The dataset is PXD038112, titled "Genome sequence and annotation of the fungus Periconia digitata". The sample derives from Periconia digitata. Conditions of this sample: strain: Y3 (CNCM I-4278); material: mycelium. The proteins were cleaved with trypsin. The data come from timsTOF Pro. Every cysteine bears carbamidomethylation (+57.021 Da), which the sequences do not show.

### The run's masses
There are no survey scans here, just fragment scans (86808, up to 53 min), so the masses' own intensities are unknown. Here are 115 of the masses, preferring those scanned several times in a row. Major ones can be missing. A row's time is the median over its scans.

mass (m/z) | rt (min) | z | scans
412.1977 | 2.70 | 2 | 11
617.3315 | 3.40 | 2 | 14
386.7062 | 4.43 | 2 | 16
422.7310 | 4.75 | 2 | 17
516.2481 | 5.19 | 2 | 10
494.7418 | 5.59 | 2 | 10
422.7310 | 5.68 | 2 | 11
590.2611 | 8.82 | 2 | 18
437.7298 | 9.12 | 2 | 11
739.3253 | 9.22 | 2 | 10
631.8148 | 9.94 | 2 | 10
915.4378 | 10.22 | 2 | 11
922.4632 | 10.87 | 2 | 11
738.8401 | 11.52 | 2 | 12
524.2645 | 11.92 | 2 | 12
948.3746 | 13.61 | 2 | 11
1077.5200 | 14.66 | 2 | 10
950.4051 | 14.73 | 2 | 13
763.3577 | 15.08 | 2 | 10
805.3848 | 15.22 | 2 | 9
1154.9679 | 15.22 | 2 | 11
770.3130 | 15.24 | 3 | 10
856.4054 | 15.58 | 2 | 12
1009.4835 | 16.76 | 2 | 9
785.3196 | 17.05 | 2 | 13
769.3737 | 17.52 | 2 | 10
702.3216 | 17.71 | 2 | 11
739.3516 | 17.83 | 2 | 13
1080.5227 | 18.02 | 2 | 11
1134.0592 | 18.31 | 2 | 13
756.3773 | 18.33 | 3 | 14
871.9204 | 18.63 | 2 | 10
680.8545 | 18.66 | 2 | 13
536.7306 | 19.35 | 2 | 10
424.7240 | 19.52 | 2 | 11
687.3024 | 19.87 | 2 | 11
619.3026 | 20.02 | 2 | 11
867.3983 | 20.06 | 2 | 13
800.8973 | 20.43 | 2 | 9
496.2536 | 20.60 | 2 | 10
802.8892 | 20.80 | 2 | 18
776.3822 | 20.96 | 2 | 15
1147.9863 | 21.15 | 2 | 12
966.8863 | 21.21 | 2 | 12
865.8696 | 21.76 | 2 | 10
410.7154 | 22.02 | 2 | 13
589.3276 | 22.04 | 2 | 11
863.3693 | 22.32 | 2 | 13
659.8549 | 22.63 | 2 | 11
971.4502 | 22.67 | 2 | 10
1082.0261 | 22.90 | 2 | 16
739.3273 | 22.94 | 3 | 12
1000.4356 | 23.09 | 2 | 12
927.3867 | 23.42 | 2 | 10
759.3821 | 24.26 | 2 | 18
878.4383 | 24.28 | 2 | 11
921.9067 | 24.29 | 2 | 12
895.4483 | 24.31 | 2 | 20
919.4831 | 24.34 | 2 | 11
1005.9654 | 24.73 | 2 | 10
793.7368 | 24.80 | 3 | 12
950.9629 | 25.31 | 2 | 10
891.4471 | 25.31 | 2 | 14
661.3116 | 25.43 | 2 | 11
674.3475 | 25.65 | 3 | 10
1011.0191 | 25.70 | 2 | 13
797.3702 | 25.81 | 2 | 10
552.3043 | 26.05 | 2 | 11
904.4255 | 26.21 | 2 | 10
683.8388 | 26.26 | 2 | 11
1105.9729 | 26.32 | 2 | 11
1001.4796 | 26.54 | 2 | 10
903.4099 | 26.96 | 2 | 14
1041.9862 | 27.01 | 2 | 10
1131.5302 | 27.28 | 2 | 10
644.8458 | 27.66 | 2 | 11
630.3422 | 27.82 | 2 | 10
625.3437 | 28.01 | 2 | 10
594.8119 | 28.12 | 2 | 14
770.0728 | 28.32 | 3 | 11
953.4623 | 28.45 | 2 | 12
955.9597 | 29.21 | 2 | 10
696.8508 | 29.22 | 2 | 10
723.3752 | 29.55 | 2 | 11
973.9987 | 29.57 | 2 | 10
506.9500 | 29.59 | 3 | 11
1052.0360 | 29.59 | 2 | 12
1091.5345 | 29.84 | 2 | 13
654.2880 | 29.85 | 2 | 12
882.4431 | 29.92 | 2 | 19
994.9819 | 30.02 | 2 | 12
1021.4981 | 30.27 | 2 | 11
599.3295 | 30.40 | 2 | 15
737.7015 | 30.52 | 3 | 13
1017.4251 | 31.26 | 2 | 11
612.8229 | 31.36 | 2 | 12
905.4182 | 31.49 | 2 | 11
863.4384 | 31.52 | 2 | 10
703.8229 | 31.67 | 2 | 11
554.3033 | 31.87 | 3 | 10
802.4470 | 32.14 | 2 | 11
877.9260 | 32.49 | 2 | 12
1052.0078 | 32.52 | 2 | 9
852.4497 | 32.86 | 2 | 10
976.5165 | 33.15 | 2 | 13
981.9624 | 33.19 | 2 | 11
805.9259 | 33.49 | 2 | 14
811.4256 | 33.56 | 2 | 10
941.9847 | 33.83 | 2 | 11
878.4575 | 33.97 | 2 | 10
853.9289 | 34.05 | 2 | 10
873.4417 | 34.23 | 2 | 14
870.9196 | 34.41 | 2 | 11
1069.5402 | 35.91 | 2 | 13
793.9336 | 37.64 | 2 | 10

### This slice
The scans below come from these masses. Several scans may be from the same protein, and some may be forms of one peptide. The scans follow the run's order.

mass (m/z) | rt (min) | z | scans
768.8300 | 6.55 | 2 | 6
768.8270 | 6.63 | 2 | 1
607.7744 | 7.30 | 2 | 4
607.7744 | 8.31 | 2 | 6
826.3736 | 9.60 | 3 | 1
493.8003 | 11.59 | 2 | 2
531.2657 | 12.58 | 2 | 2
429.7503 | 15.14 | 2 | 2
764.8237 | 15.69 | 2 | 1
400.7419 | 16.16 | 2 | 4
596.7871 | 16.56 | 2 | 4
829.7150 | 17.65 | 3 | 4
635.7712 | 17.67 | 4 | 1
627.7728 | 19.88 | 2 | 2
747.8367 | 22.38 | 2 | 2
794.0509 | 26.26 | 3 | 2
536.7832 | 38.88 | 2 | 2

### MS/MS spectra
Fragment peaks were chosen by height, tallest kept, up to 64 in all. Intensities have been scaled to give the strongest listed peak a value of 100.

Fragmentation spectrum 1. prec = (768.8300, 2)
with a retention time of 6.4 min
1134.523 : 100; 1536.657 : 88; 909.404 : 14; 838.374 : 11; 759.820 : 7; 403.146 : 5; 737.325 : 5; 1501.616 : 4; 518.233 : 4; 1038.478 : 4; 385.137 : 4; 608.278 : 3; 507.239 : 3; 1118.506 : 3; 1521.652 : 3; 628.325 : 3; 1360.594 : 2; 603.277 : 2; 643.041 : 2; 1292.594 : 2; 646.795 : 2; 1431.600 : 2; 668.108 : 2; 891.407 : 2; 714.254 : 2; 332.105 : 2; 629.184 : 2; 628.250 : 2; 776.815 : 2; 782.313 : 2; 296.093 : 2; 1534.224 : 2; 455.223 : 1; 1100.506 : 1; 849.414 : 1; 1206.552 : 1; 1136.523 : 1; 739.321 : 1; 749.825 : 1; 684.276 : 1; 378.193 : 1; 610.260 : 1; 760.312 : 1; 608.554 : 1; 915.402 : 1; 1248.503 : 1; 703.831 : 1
Proposed peptide: EDSAPQATETESSGK
Probability correct: 0.99
Protein: Acetyltransferase component of pyruvate dehydrogenase complex (PDIGIT_LOCUS283, A0A9W4U2Q0)
Assignments: 332.105 -> b3, 378.193 -> y4, 385.137 -> b4-H2O, 403.146 -> b4, 507.239 -> y5, 603.277 -> y12 2+, 608.278 -> y6, 628.250 -> b6, 646.795 -> y13 2+, 737.325 -> y7, 759.820 -> precursor-H2O 2+, 760.312 -> precursor-NH3 2+, 782.313 -> b8-H2O, 838.374 -> y8, 891.407 -> y9-H2O, 909.404 -> y9, 1134.523 -> y11, 1292.594 -> y13, 1536.657 -> precursor

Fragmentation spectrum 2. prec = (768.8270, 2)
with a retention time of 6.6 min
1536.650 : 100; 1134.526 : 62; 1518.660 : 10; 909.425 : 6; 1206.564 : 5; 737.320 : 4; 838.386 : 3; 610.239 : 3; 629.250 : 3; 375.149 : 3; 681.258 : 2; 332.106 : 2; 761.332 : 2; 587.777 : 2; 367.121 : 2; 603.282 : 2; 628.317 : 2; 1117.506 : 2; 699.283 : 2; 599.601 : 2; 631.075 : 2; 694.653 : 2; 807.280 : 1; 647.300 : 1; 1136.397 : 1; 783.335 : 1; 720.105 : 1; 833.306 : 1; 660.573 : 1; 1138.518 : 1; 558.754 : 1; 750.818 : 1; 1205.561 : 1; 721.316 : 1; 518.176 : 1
Same precursor as scan 1 and at about the same time. Shared peaks include that scan's b3, y7, y8, y9, y11 and y12 2+.
Proposed peptide: EDSAPQATETESSGK
Probability correct: 0.90
Protein: Acetyltransferase component of pyruvate dehydrogenase complex (PDIGIT_LOCUS283, A0A9W4U2Q0)
Assignments: 332.106 -> b3, 558.754 -> y11-H2O 2+, 603.282 -> y12 2+, 610.239 -> b6-H2O, 699.283 -> b7, 737.320 -> y7, 838.386 -> y8, 909.425 -> y9, 1117.506 -> y11-NH3, 1134.526 -> y11, 1205.561 -> y12, 1536.650 -> precursor

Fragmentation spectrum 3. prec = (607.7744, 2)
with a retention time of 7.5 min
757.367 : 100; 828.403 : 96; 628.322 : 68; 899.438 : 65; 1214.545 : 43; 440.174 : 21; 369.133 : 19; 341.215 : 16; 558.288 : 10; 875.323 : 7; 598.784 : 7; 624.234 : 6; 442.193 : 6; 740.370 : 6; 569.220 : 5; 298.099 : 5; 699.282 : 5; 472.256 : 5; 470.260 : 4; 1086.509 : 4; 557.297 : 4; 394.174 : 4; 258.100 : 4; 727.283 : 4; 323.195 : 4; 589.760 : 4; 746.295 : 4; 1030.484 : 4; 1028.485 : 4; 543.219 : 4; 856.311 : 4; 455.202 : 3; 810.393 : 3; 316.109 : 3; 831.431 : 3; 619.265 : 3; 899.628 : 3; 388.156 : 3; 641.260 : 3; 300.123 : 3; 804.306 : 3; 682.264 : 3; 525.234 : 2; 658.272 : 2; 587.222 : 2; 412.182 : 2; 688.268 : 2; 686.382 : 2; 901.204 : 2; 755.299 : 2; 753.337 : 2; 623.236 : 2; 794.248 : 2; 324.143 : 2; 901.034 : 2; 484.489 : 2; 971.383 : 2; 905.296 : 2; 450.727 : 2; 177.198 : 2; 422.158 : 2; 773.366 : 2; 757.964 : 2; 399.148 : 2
Proposed peptide: EGEAAEASEPPK
Probability correct: 0.99
Protein: Acetyltransferase component of pyruvate dehydrogenase complex (PDIGIT_LOCUS283, A0A9W4U2Q0)
Assignments: 298.099 -> b3-H2O, 316.109 -> b3, 341.215 -> y3, 369.133 -> b4-H2O, 440.174 -> b5-H2O, 470.260 -> y4, 557.297 -> y5, 569.220 -> b6-H2O, 587.222 -> b6, 598.784 -> precursor-H2O 2+, 628.322 -> y6, 658.272 -> b7, 727.283 -> b8-H2O, 757.367 -> y7, 810.393 -> y8-H2O, 828.403 -> y8, 856.311 -> b9-H2O, 899.438 -> y9, 971.383 -> b10, 1028.485 -> y10, 1214.545 -> precursor

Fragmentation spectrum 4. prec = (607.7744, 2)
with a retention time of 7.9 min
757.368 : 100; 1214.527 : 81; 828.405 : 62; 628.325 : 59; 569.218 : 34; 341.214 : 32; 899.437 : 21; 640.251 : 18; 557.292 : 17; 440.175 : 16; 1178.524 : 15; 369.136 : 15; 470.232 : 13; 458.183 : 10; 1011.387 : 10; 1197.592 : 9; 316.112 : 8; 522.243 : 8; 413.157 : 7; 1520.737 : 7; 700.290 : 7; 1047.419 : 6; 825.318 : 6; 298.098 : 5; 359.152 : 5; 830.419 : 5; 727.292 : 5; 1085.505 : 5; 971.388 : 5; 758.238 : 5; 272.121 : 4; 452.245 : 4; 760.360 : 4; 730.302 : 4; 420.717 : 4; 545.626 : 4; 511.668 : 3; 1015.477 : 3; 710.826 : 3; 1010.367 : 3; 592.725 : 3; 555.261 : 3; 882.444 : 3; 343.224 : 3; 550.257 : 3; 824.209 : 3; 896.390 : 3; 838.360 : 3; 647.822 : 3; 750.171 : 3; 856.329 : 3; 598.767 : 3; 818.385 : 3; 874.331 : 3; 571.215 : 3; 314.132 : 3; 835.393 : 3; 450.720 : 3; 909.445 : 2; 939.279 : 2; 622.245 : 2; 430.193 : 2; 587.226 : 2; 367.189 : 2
Same precursor as scan 3 and at about the same time. Shared peaks include that scan's b6, b10, y3, y5, y6, y7, y8 and y9.
Proposed peptide: EGEAAEASEPPK
Probability correct: 0.99
Protein: Acetyltransferase component of pyruvate dehydrogenase complex (PDIGIT_LOCUS283, A0A9W4U2Q0)
Assignments: 272.121 -> int. EAA, 298.098 -> b3-H2O, 314.132 -> int. SEP, 316.112 -> b3, 341.214 -> y3, 359.152 -> int. AEAS, 369.136 -> b4-H2O, 430.193 -> a5, 440.175 -> b5-H2O, 452.245 -> y4-H2O, 458.183 -> b5, 557.292 -> y5, 569.218 -> b6-H2O, 587.226 -> b6, 598.767 -> precursor-H2O 2+, 628.325 -> y6, 640.251 -> b7-H2O, 727.292 -> b8-H2O, 757.368 -> y7, 828.405 -> y8, 856.329 -> b9-H2O, 874.331 -> b9, 899.437 -> y9, 971.388 -> b10, 1085.505 -> y11

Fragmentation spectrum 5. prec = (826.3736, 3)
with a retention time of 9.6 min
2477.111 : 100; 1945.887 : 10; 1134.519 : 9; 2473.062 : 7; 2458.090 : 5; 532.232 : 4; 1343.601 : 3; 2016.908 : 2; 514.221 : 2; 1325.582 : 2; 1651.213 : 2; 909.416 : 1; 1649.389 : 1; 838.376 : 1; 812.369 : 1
Relative to scan 1, this peptide measures about 940.45 Da heavier. Recurring here: that scan's y8, y9 and y11. Shifted by that mass: scan 1's b4 to 1343.601 (b14 here).
Proposed peptide: TGSNTAPPSKEDSAPQATETESSGK
Probability correct: 0.60
Protein: Acetyltransferase component of pyruvate dehydrogenase complex (PDIGIT_LOCUS283, A0A9W4U2Q0), if the peptide is right
Assignments: 514.221 -> b6-H2O, 532.232 -> b6, 838.376 -> y8, 909.416 -> y9, 1134.519 -> y11, 1325.582 -> b14-H2O, 1343.601 -> b14, 1945.887 -> y19, 2016.908 -> y20, 2477.111 -> precursor

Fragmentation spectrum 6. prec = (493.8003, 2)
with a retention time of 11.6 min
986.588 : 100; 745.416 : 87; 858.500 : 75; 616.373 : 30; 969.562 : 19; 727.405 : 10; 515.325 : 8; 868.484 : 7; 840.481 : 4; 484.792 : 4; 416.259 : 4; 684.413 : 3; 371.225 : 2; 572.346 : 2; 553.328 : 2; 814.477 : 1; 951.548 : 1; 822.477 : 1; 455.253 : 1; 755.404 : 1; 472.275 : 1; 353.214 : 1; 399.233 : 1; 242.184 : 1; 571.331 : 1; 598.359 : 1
Proposed peptide: KLETVLQR
Probability correct: 0.99
Protein: Acetyltransferase component of pyruvate dehydrogenase complex (PDIGIT_LOCUS283, A0A9W4U2Q0)
Assignments: 242.184 -> b2, 353.214 -> b3-H2O, 371.225 -> b3, 399.233 -> y3-NH3, 416.259 -> y3, 455.253 -> b4-NH3, 472.275 -> b4, 484.792 -> precursor-H2O 2+, 515.325 -> y4, 553.328 -> b5-H2O, 598.359 -> y5-H2O, 616.373 -> y5, 727.405 -> y6-H2O, 745.416 -> y6, 840.481 -> y7-H2O, 858.500 -> y7, 986.588 -> precursor

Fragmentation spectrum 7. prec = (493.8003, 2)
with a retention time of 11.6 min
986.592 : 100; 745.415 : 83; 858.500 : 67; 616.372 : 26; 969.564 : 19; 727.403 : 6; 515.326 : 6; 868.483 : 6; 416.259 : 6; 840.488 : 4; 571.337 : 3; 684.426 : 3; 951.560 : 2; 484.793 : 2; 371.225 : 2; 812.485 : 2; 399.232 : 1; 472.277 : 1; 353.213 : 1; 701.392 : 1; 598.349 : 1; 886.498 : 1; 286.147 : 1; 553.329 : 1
The same precursor as scan 6 and at about the same time. Recurring here: that scan's b3, b4, y3, y4, y5, y6 and y7.
Proposed peptide: KLETVLQR
Probability correct: 0.99
Protein: Acetyltransferase component of pyruvate dehydrogenase complex (PDIGIT_LOCUS283, A0A9W4U2Q0)
Assignments: 286.147 -> y2-NH3, 353.213 -> b3-H2O, 371.225 -> b3, 399.232 -> y3-NH3, 416.259 -> y3, 472.277 -> b4, 484.793 -> precursor-H2O 2+, 515.326 -> y4, 553.329 -> b5-H2O, 571.337 -> b5, 616.372 -> y5, 684.426 -> b6, 727.403 -> y6-H2O, 745.415 -> y6, 812.485 -> b7, 840.488 -> y7-H2O, 858.500 -> y7, 986.592 -> precursor

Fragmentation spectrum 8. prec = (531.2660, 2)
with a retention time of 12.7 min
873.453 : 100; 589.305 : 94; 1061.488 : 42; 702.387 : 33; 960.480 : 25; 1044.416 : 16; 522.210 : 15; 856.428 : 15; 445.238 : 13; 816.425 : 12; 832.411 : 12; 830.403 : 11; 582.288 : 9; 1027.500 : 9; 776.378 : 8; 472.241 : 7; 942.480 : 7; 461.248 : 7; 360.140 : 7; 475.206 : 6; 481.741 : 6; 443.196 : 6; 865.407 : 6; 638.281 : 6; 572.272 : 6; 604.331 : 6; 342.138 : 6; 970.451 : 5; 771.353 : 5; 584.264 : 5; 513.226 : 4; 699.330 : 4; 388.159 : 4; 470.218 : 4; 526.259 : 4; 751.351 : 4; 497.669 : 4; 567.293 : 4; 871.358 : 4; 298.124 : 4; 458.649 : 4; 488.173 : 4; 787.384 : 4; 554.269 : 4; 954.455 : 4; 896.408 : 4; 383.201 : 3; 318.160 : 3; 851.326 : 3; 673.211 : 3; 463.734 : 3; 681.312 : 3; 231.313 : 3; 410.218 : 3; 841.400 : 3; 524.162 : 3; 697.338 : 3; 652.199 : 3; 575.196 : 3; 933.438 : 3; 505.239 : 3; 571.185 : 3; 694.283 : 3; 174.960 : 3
Proposed peptide: TSGNIGAWQK
Probability correct: 0.99
Protein: Acetyltransferase component of pyruvate dehydrogenase complex (PDIGIT_LOCUS283, A0A9W4U2Q0)
Assignments: 342.138 -> b4-H2O, 461.248 -> y3, 513.226 -> b6-NH3, 572.272 -> y5-NH3, 584.264 -> b7-NH3, 589.305 -> y5, 702.387 -> y6, 816.425 -> y7, 856.428 -> y8-NH3, 873.453 -> y8, 942.480 -> y9-H2O, 960.480 -> y9

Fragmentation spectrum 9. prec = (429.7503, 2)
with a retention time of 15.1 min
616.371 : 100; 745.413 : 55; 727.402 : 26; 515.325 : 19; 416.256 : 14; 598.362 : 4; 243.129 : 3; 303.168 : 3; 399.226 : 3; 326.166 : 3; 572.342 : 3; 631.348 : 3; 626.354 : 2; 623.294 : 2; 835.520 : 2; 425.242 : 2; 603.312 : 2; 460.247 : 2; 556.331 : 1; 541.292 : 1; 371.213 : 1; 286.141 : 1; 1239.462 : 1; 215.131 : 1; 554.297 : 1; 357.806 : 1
Against scan 6, the neutral mass is about 128.10 Da lighter. Recurring here: that scan's y3, y4, y5 and y6. Moved by the same mass: scan 6's b3 to 243.129 (b2 here).
Proposed peptide: LETVLQR
Probability correct: 0.99
Protein: Acetyltransferase component of pyruvate dehydrogenase complex (PDIGIT_LOCUS283, A0A9W4U2Q0)
Assignments: 243.129 -> b2, 326.166 -> b3-H2O, 416.256 -> y3, 515.325 -> y4, 556.331 -> b5, 598.362 -> y5-H2O, 616.371 -> y5, 727.402 -> y6-H2O, 745.413 -> y6

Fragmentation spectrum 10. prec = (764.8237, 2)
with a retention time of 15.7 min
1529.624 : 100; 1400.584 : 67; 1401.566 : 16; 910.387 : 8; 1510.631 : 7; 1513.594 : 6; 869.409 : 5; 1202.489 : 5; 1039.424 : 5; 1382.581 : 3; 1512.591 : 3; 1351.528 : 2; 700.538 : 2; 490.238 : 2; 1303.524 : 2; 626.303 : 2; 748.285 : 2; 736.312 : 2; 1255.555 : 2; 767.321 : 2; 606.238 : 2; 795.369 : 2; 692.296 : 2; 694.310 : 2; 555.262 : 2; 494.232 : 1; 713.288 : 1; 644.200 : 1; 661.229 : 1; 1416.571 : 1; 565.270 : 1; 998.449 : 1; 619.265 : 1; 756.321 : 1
Proposed peptide: GAPTYEDTEATSMR
Probability correct: 0.99
Protein: Acetyltransferase component of pyruvate dehydrogenase complex (PDIGIT_LOCUS283, A0A9W4U2Q0)
Assignments: 494.232 -> y4, 565.270 -> y5, 606.238 -> int. PTYED, 619.265 -> b6, 694.310 -> y6, 736.312 -> y13 2+, 756.321 -> precursor-NH3 2+, 795.369 -> y7, 910.387 -> y8, 1039.424 -> y9, 1202.489 -> y10, 1303.524 -> y11, 1382.581 -> y12-H2O, 1400.584 -> y12

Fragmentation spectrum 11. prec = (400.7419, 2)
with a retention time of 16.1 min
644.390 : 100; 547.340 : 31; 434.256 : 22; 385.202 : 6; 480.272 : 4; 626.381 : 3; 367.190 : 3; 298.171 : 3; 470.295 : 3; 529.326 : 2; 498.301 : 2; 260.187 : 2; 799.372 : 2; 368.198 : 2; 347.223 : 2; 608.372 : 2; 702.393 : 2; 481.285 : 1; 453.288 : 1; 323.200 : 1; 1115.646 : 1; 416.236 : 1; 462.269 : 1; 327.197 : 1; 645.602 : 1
Proposed peptide: GVPLSSIK
Probability correct: 0.98
Protein: Acetyltransferase component of pyruvate dehydrogenase complex (PDIGIT_LOCUS283, A0A9W4U2Q0)
Assignments: 347.223 -> y3, 434.256 -> y4, 529.326 -> y5-H2O, 547.340 -> y5, 626.381 -> y6-H2O, 644.390 -> y6

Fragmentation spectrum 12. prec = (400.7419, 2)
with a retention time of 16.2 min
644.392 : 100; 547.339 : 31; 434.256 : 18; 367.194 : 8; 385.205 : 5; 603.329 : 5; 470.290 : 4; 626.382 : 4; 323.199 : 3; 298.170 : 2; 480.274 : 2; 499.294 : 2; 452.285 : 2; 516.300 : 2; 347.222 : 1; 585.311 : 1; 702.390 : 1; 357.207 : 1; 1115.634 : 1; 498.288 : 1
Same precursor as scan 11 and at about the same time. The peaks in common include that scan's y3, y4, y5 and y6.
Proposed peptide: GVPLSSIK
Probability correct: 0.99
Protein: Acetyltransferase component of pyruvate dehydrogenase complex (PDIGIT_LOCUS283, A0A9W4U2Q0)
Assignments: 347.222 -> y3, 385.205 -> int. PLSS, 434.256 -> y4, 547.339 -> y5, 626.382 -> y6-H2O, 644.392 -> y6

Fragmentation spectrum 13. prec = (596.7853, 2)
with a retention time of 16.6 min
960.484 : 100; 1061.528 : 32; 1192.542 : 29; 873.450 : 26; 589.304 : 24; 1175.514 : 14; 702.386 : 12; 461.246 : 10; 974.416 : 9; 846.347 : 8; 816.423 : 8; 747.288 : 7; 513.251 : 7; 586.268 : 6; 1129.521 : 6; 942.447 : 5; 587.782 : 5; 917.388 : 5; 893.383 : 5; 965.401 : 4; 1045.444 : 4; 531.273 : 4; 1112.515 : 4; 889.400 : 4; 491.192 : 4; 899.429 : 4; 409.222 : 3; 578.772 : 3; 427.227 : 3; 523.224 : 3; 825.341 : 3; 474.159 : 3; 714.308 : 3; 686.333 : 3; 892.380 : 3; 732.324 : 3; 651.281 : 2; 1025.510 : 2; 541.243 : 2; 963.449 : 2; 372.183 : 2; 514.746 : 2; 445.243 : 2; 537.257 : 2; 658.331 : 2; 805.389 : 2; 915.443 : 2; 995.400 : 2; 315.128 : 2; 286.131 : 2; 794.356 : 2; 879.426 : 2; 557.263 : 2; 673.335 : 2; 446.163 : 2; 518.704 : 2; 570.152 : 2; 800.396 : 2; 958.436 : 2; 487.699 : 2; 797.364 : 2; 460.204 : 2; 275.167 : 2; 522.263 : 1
Compared with scan 8, the neutral mass is about 131.04 Da heavier. Shared peaks include scan 8's y3, y5, y6, y7, y8 and y9.
Proposed peptide: MTSGNIGAWQK
Probability correct: 0.99
Protein: Acetyltransferase component of pyruvate dehydrogenase complex (PDIGIT_LOCUS283, A0A9W4U2Q0)
Assignments: 275.167 -> y2, 372.183 -> int. SGNI, 461.246 -> y3, 474.159 -> b5-NH3, 491.192 -> b5, 522.263 -> y10-H2O 2+, 531.273 -> y10 2+, 586.268 -> b6-H2O, 587.782 -> precursor-H2O 2+, 589.304 -> y5, 702.386 -> y6, 714.308 -> b8-H2O, 732.324 -> b8, 816.423 -> y7, 873.450 -> y8, 960.484 -> y9, 1061.528 -> y10

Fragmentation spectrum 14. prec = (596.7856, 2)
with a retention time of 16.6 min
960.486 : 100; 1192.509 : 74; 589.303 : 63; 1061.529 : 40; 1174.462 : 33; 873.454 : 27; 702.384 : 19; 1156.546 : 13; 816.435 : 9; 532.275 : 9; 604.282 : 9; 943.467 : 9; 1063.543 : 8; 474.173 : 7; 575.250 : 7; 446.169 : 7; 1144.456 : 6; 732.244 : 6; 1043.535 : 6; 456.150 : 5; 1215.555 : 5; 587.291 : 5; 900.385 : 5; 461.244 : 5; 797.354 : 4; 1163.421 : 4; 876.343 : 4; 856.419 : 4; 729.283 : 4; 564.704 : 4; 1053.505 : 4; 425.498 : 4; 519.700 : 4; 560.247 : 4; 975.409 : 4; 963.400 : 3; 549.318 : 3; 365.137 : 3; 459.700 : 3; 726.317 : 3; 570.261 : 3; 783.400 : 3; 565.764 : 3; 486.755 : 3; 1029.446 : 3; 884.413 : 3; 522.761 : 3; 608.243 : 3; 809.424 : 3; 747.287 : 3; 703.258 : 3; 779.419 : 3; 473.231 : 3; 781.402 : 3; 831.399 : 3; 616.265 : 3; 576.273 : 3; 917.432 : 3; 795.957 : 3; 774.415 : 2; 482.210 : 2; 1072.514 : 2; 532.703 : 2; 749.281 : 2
The same precursor as scan 13 and at about the same time. Recurring here: scan 13's y3, y5, y6, y7, y8, y9 and y10.
Proposed peptide: MTSGNIGAWQK
Probability correct: 0.99
Protein: Acetyltransferase component of pyruvate dehydrogenase complex (PDIGIT_LOCUS283, A0A9W4U2Q0)
Assignments: 461.244 -> y3, 474.173 -> b5-NH3, 522.761 -> y10-NH3 2+, 532.275 -> y4, 589.303 -> y5, 604.282 -> b6, 702.384 -> y6, 816.435 -> y7, 856.419 -> y8-NH3, 873.454 -> y8, 900.385 -> b9-H2O, 943.467 -> y9-NH3, 960.486 -> y9, 1029.446 -> b10-NH3, 1043.535 -> y10-H2O, 1061.529 -> y10

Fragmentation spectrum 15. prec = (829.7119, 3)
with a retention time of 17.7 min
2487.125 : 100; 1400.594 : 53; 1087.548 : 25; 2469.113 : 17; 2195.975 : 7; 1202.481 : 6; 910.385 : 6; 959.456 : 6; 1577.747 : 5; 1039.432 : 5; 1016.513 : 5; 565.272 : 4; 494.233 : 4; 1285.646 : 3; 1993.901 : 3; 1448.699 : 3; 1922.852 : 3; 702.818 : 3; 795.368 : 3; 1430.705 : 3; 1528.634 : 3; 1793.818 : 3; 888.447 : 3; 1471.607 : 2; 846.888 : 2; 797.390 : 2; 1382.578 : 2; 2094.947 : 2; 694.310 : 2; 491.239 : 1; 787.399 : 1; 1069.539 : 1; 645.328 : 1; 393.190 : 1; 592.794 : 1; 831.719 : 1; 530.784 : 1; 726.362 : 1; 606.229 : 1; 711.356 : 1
Relative to scan 10, this peptide measures about 958.48 Da heavier. Shared peaks include that scan's y4, y5, y6, y7, y8, y9, y10 and y12. Moved by the same mass: that scan's b6 to 1577.747 (b17 here).
Proposed peptide: YKPAGGAAATAGAPTYEDTEATSMR
Probability correct: 0.99
Protein: Acetyltransferase component of pyruvate dehydrogenase complex (PDIGIT_LOCUS283, A0A9W4U2Q0)
Assignments: 393.190 -> y3, 494.233 -> y4, 565.272 -> y5, 592.794 -> b14 2+, 645.328 -> b7, 694.310 -> y6, 787.399 -> b9, 795.368 -> y7, 846.888 -> b18 2+, 888.447 -> b10, 910.385 -> y8, 1016.513 -> b12, 1039.432 -> y9, 1069.539 -> b13-H2O, 1087.548 -> b13, 1202.481 -> y10, 1285.646 -> b15, 1382.578 -> y12-H2O, 1400.594 -> y12, 1430.705 -> b16-H2O, 1448.699 -> b16, 1471.607 -> y13, 1528.634 -> y14, 1577.747 -> b17, 1793.818 -> b19, 1922.852 -> b20, 1993.901 -> b21, 2094.947 -> b22, 2195.975 -> y23, 2487.125 -> precursor

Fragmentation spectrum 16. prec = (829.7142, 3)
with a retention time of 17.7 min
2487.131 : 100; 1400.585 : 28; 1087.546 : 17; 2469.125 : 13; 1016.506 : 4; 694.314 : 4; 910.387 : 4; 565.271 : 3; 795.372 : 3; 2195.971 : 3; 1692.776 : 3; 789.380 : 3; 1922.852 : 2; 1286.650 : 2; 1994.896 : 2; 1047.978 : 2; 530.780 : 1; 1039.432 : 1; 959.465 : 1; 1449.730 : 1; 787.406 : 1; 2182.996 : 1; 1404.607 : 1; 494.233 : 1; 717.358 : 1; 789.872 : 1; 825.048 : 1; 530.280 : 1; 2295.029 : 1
The same precursor as scan 15 and at about the same time. Recurring here: scan 15's y4, y5, y6, y7, y8, y9, y12 and y23.
Proposed peptide: YKPAGGAAATAGAPTYEDTEATSMR
Probability correct: 0.90
Protein: Acetyltransferase component of pyruvate dehydrogenase complex (PDIGIT_LOCUS283, A0A9W4U2Q0)
Assignments: 494.233 -> y4, 565.271 -> y5, 694.314 -> y6, 787.406 -> b9, 789.380 -> b17 2+, 795.372 -> y7, 910.387 -> y8, 1016.506 -> b12, 1039.432 -> y9, 1047.978 -> b22 2+, 1087.546 -> b13, 1400.585 -> y12, 1692.776 -> b18, 1922.852 -> b20, 2195.971 -> y23, 2295.029 -> b24-H2O, 2487.131 -> precursor

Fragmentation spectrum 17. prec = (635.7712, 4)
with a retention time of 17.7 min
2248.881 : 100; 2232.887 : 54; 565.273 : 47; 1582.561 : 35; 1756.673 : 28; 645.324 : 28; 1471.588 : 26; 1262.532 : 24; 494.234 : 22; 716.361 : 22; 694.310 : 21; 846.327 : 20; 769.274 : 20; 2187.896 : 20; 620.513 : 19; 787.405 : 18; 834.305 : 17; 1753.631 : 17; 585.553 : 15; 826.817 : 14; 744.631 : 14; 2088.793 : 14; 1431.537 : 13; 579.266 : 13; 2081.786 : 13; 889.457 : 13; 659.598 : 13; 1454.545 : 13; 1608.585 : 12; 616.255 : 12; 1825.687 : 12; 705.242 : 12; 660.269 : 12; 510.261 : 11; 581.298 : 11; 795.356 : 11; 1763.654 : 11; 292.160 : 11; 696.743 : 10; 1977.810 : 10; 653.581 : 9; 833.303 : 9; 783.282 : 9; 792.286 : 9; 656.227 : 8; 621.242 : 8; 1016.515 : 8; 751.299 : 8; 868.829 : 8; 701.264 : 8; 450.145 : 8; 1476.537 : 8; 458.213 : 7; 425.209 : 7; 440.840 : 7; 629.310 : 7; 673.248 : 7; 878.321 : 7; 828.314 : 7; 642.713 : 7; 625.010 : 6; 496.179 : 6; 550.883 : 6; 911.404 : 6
Proposed peptide: YKPAGGAAATAGAPTYEDTEATSMR, carrying an iron(III) ion in place of three protons (+52.911 Da) at an undetermined site
Probability correct: 0.40
Protein: Acetyltransferase component of pyruvate dehydrogenase complex (PDIGIT_LOCUS283, A0A9W4U2Q0), if the peptide is right
Assignments: 292.160 -> b2, 425.209 -> int. PAGGAA, 494.234 -> y4, 565.273 -> y5, 645.324 -> b7, 694.310 -> y6, 716.361 -> b8, 787.405 -> b9, 795.356 -> y7, 826.817 -> y15 2+, 868.829 -> y16-NH3 2+, 1016.515 -> b12, 1753.631 -> y16, 2248.881 -> y23

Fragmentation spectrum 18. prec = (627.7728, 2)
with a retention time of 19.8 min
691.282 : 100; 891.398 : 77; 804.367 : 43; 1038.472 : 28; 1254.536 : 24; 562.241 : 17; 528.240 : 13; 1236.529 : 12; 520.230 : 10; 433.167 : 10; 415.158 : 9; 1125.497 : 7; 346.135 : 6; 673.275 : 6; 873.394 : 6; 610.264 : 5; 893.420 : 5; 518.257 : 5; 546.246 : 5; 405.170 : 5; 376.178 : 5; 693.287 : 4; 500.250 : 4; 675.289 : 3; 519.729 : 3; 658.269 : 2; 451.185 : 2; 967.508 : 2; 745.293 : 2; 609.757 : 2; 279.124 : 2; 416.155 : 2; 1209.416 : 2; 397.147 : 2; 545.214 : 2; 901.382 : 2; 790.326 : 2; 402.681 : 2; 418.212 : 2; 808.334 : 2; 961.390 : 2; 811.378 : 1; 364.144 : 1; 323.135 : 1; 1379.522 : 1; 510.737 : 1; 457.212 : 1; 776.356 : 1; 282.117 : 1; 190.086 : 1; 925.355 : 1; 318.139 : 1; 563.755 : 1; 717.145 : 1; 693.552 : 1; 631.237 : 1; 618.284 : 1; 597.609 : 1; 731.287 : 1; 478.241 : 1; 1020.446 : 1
Proposed peptide: ESFSIEDAGGDK
Probability correct: 0.99
Protein: Acetyltransferase component of pyruvate dehydrogenase complex (PDIGIT_LOCUS283, A0A9W4U2Q0)
Assignments: 346.135 -> b3-H2O, 364.144 -> b3, 376.178 -> y4, 402.681 -> y8 2+, 433.167 -> b4-H2O, 451.185 -> b4, 510.737 -> y10-H2O 2+, 519.729 -> y10 2+, 545.214 -> y6-NH3, 546.246 -> b5-H2O, 562.241 -> y6, 673.275 -> y7-H2O, 675.289 -> b6-H2O, 691.282 -> y7, 790.326 -> b7-H2O, 804.367 -> y8, 808.334 -> b7, 873.394 -> y9-H2O, 891.398 -> y9, 1020.446 -> y10-H2O, 1038.472 -> y10, 1125.497 -> y11, 1254.536 -> precursor

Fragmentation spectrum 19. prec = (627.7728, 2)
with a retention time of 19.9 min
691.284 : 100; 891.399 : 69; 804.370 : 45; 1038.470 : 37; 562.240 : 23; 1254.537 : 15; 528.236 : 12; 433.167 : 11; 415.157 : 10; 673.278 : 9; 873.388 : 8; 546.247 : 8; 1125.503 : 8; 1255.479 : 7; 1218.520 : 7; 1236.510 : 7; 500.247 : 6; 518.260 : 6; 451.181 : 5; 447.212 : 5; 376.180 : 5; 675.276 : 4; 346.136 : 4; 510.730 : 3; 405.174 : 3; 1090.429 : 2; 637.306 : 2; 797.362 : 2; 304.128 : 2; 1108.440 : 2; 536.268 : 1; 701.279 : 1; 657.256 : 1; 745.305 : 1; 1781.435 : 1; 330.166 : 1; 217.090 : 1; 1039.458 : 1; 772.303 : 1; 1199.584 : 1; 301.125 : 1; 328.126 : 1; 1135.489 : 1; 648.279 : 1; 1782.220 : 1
Same precursor as scan 18 and at about the same time. Shared peaks include that scan's b4, y4, y6, y7, y8, y9, y10 and y11.
Proposed peptide: ESFSIEDAGGDK
Probability correct: 0.99
Protein: Acetyltransferase component of pyruvate dehydrogenase complex (PDIGIT_LOCUS283, A0A9W4U2Q0)
Assignments: 330.166 -> int. SIE, 346.136 -> b3-H2O, 376.180 -> y4, 433.167 -> b4-H2O, 447.212 -> y5, 451.181 -> b4, 510.730 -> y10-H2O 2+, 546.247 -> b5-H2O, 562.240 -> y6, 673.278 -> y7-H2O, 691.284 -> y7, 804.370 -> y8, 873.388 -> y9-H2O, 891.399 -> y9, 1038.470 -> y10, 1090.429 -> b11-H2O, 1108.440 -> b11, 1125.503 -> y11, 1254.537 -> precursor

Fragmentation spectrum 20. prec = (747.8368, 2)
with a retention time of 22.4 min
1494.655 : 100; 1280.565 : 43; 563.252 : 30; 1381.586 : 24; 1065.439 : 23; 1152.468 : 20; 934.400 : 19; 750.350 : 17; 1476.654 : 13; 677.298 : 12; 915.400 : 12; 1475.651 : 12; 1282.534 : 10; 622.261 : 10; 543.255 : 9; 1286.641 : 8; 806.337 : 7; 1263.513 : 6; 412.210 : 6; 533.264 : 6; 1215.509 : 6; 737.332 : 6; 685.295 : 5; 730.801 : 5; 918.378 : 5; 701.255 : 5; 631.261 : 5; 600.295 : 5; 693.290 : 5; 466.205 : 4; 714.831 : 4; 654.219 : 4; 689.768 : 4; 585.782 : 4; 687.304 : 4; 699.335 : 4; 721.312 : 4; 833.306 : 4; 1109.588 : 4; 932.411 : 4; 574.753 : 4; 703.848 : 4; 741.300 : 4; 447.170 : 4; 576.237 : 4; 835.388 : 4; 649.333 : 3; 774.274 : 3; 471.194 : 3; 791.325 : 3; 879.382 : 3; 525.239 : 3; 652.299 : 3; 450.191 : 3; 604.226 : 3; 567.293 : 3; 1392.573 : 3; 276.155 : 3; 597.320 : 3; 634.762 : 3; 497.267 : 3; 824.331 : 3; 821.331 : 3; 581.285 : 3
Proposed peptide: LTQSMQENPHYF
Probability correct: 0.99
Protein: Acetyltransferase component of pyruvate dehydrogenase complex (PDIGIT_LOCUS283, A0A9W4U2Q0)
Assignments: 412.210 -> b4-H2O, 466.205 -> y3, 543.255 -> b5-H2O, 563.252 -> y4, 574.753 -> b10-H2O 2+, 677.298 -> y5, 806.337 -> y6, 932.411 -> b8, 934.400 -> y7, 1065.439 -> y8, 1152.468 -> y9, 1263.513 -> y10-NH3, 1381.586 -> y11, 1494.655 -> precursor

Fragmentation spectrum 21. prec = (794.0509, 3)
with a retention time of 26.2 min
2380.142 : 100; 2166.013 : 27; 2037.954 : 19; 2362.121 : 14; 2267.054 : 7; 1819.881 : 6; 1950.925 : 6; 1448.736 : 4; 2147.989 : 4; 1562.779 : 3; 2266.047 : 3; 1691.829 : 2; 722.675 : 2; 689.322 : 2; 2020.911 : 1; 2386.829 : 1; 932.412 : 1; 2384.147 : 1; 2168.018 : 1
Compared with scan 20, this peptide measures about 885.47 Da heavier. Shared peaks include scan 20's b8. Shifted by that mass: scan 20's y4 to 1448.736 (y13 here), y5 to 1562.779 (y14 here), y6 to 1691.829 (y15 here), y7 to 1819.881 (y16 here), y8 to 1950.925 (y17 here).
Proposed peptide: LTQSMQENPHYFVASNISVSK
Probability correct: 0.90
Protein: Acetyltransferase component of pyruvate dehydrogenase complex (PDIGIT_LOCUS283, A0A9W4U2Q0)
Assignments: 689.322 -> b6, 722.675 -> y19 3+, 932.412 -> b8, 1448.736 -> y13, 1562.779 -> y14, 1691.829 -> y15, 1819.881 -> y16, 1950.925 -> y17, 2020.911 -> y18-NH3, 2037.954 -> y18, 2147.989 -> y19-H2O, 2166.013 -> y19, 2267.054 -> y20, 2380.142 -> precursor

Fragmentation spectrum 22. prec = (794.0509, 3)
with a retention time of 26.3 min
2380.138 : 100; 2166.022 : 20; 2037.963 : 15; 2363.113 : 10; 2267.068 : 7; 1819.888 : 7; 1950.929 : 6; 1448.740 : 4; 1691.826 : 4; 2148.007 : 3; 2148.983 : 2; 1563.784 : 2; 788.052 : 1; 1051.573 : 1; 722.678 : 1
The same precursor as scan 21 and at about the same time. Shared peaks include scan 21's y13, y15, y16, y17, y18, y19, y19 3+ and y20.
Proposed peptide: LTQSMQENPHYFVASNISVSK
Probability correct: 0.90
Protein: Acetyltransferase component of pyruvate dehydrogenase complex (PDIGIT_LOCUS283, A0A9W4U2Q0)
Assignments: 722.678 -> y19 3+, 788.052 -> precursor-H2O 3+, 1051.573 -> y10, 1448.740 -> y13, 1691.826 -> y15, 1819.888 -> y16, 1950.929 -> y17, 2037.963 -> y18, 2148.007 -> y19-H2O, 2148.983 -> y19-NH3, 2166.022 -> y19, 2267.068 -> y20, 2380.138 -> precursor

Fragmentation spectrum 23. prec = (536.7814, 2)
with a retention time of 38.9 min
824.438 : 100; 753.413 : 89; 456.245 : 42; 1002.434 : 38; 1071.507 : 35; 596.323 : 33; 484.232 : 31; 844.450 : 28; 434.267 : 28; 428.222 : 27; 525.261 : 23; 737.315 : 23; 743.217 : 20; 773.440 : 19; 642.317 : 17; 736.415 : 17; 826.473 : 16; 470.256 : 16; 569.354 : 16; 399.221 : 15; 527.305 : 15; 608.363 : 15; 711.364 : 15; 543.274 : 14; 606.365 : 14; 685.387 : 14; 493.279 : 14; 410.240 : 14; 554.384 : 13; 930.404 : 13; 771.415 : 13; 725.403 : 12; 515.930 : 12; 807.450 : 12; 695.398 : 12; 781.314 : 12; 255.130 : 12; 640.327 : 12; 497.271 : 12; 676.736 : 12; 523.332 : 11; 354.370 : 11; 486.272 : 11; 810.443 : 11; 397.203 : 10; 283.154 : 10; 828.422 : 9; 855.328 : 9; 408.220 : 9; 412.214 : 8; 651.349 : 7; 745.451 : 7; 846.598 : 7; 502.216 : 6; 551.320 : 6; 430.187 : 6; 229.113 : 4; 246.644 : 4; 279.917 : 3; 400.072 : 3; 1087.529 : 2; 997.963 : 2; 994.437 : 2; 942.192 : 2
Proposed peptide: DIAVGSPIAVM
Probability correct: 0.99
Protein: Acetyltransferase component of pyruvate dehydrogenase complex (PDIGIT_LOCUS283, A0A9W4U2Q0)
Assignments: 229.113 -> b2, 399.221 -> b4, 456.245 -> b5, 525.261 -> b6-H2O, 543.274 -> b6, 640.327 -> b7, 753.413 -> b8, 824.438 -> b9, 844.450 -> y9

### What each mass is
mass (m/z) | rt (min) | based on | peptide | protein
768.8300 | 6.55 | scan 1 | EDSAPQATETESSGK | Acetyltransferase component of pyruvate dehydrogenase complex (A0A9W4U2Q0)
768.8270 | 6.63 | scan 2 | EDSAPQATETESSGK | Acetyltransferase component of pyruvate dehydrogenase complex (A0A9W4U2Q0)
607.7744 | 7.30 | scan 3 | EGEAAEASEPPK | Acetyltransferase component of pyruvate dehydrogenase complex (A0A9W4U2Q0)
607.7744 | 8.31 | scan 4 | EGEAAEASEPPK | Acetyltransferase component of pyruvate dehydrogenase complex (A0A9W4U2Q0)
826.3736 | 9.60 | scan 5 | TGSNTAPPSKEDSAPQATETESSGK (uncertain) | Acetyltransferase component of pyruvate dehydrogenase complex (A0A9W4U2Q0), if the peptide is right
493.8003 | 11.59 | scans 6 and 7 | KLETVLQR | Acetyltransferase component of pyruvate dehydrogenase complex (A0A9W4U2Q0)
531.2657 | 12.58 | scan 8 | TSGNIGAWQK | Acetyltransferase component of pyruvate dehydrogenase complex (A0A9W4U2Q0)
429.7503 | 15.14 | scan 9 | LETVLQR | Acetyltransferase component of pyruvate dehydrogenase complex (A0A9W4U2Q0)
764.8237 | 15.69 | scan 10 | GAPTYEDTEATSMR | Acetyltransferase component of pyruvate dehydrogenase complex (A0A9W4U2Q0)
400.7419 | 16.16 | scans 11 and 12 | GVPLSSIK | Acetyltransferase component of pyruvate dehydrogenase complex (A0A9W4U2Q0)
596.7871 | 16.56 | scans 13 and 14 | MTSGNIGAWQK | Acetyltransferase component of pyruvate dehydrogenase complex (A0A9W4U2Q0)
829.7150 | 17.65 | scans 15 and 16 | YKPAGGAAATAGAPTYEDTEATSMR | Acetyltransferase component of pyruvate dehydrogenase complex (A0A9W4U2Q0)
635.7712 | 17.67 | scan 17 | YKPAGGAAATAGAPTYEDTEATSMR plus an iron(III) ion in place of three protons (+52.911 Da), site not determined (only a guess) | Acetyltransferase component of pyruvate dehydrogenase complex (A0A9W4U2Q0), if the peptide is right
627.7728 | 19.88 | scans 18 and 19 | ESFSIEDAGGDK | Acetyltransferase component of pyruvate dehydrogenase complex (A0A9W4U2Q0)
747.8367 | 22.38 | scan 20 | LTQSMQENPHYF | Acetyltransferase component of pyruvate dehydrogenase complex (A0A9W4U2Q0)
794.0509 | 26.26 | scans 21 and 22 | LTQSMQENPHYFVASNISVSK | Acetyltransferase component of pyruvate dehydrogenase complex (A0A9W4U2Q0)
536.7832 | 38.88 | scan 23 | DIAVGSPIAVM | Acetyltransferase component of pyruvate dehydrogenase complex (A0A9W4U2Q0)

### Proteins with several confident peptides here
- Scans 1, 2, 3, 4, 6, 7, 8, 9, 10, 11, 12, 13, 14, 15, 16, 18, 19, 20, 21, 22 and 23: 13 peptides of Acetyltransferase component of pyruvate dehydrogenase complex (PDIGIT_LOCUS283, A0A9W4U2Q0). These scans cover residues 63-73, 116-126, 137-148, 156-167, 178-200, 216-223, 239-263 and 270-290 of its 490 residues. Scans 5 and 17 may belong here too.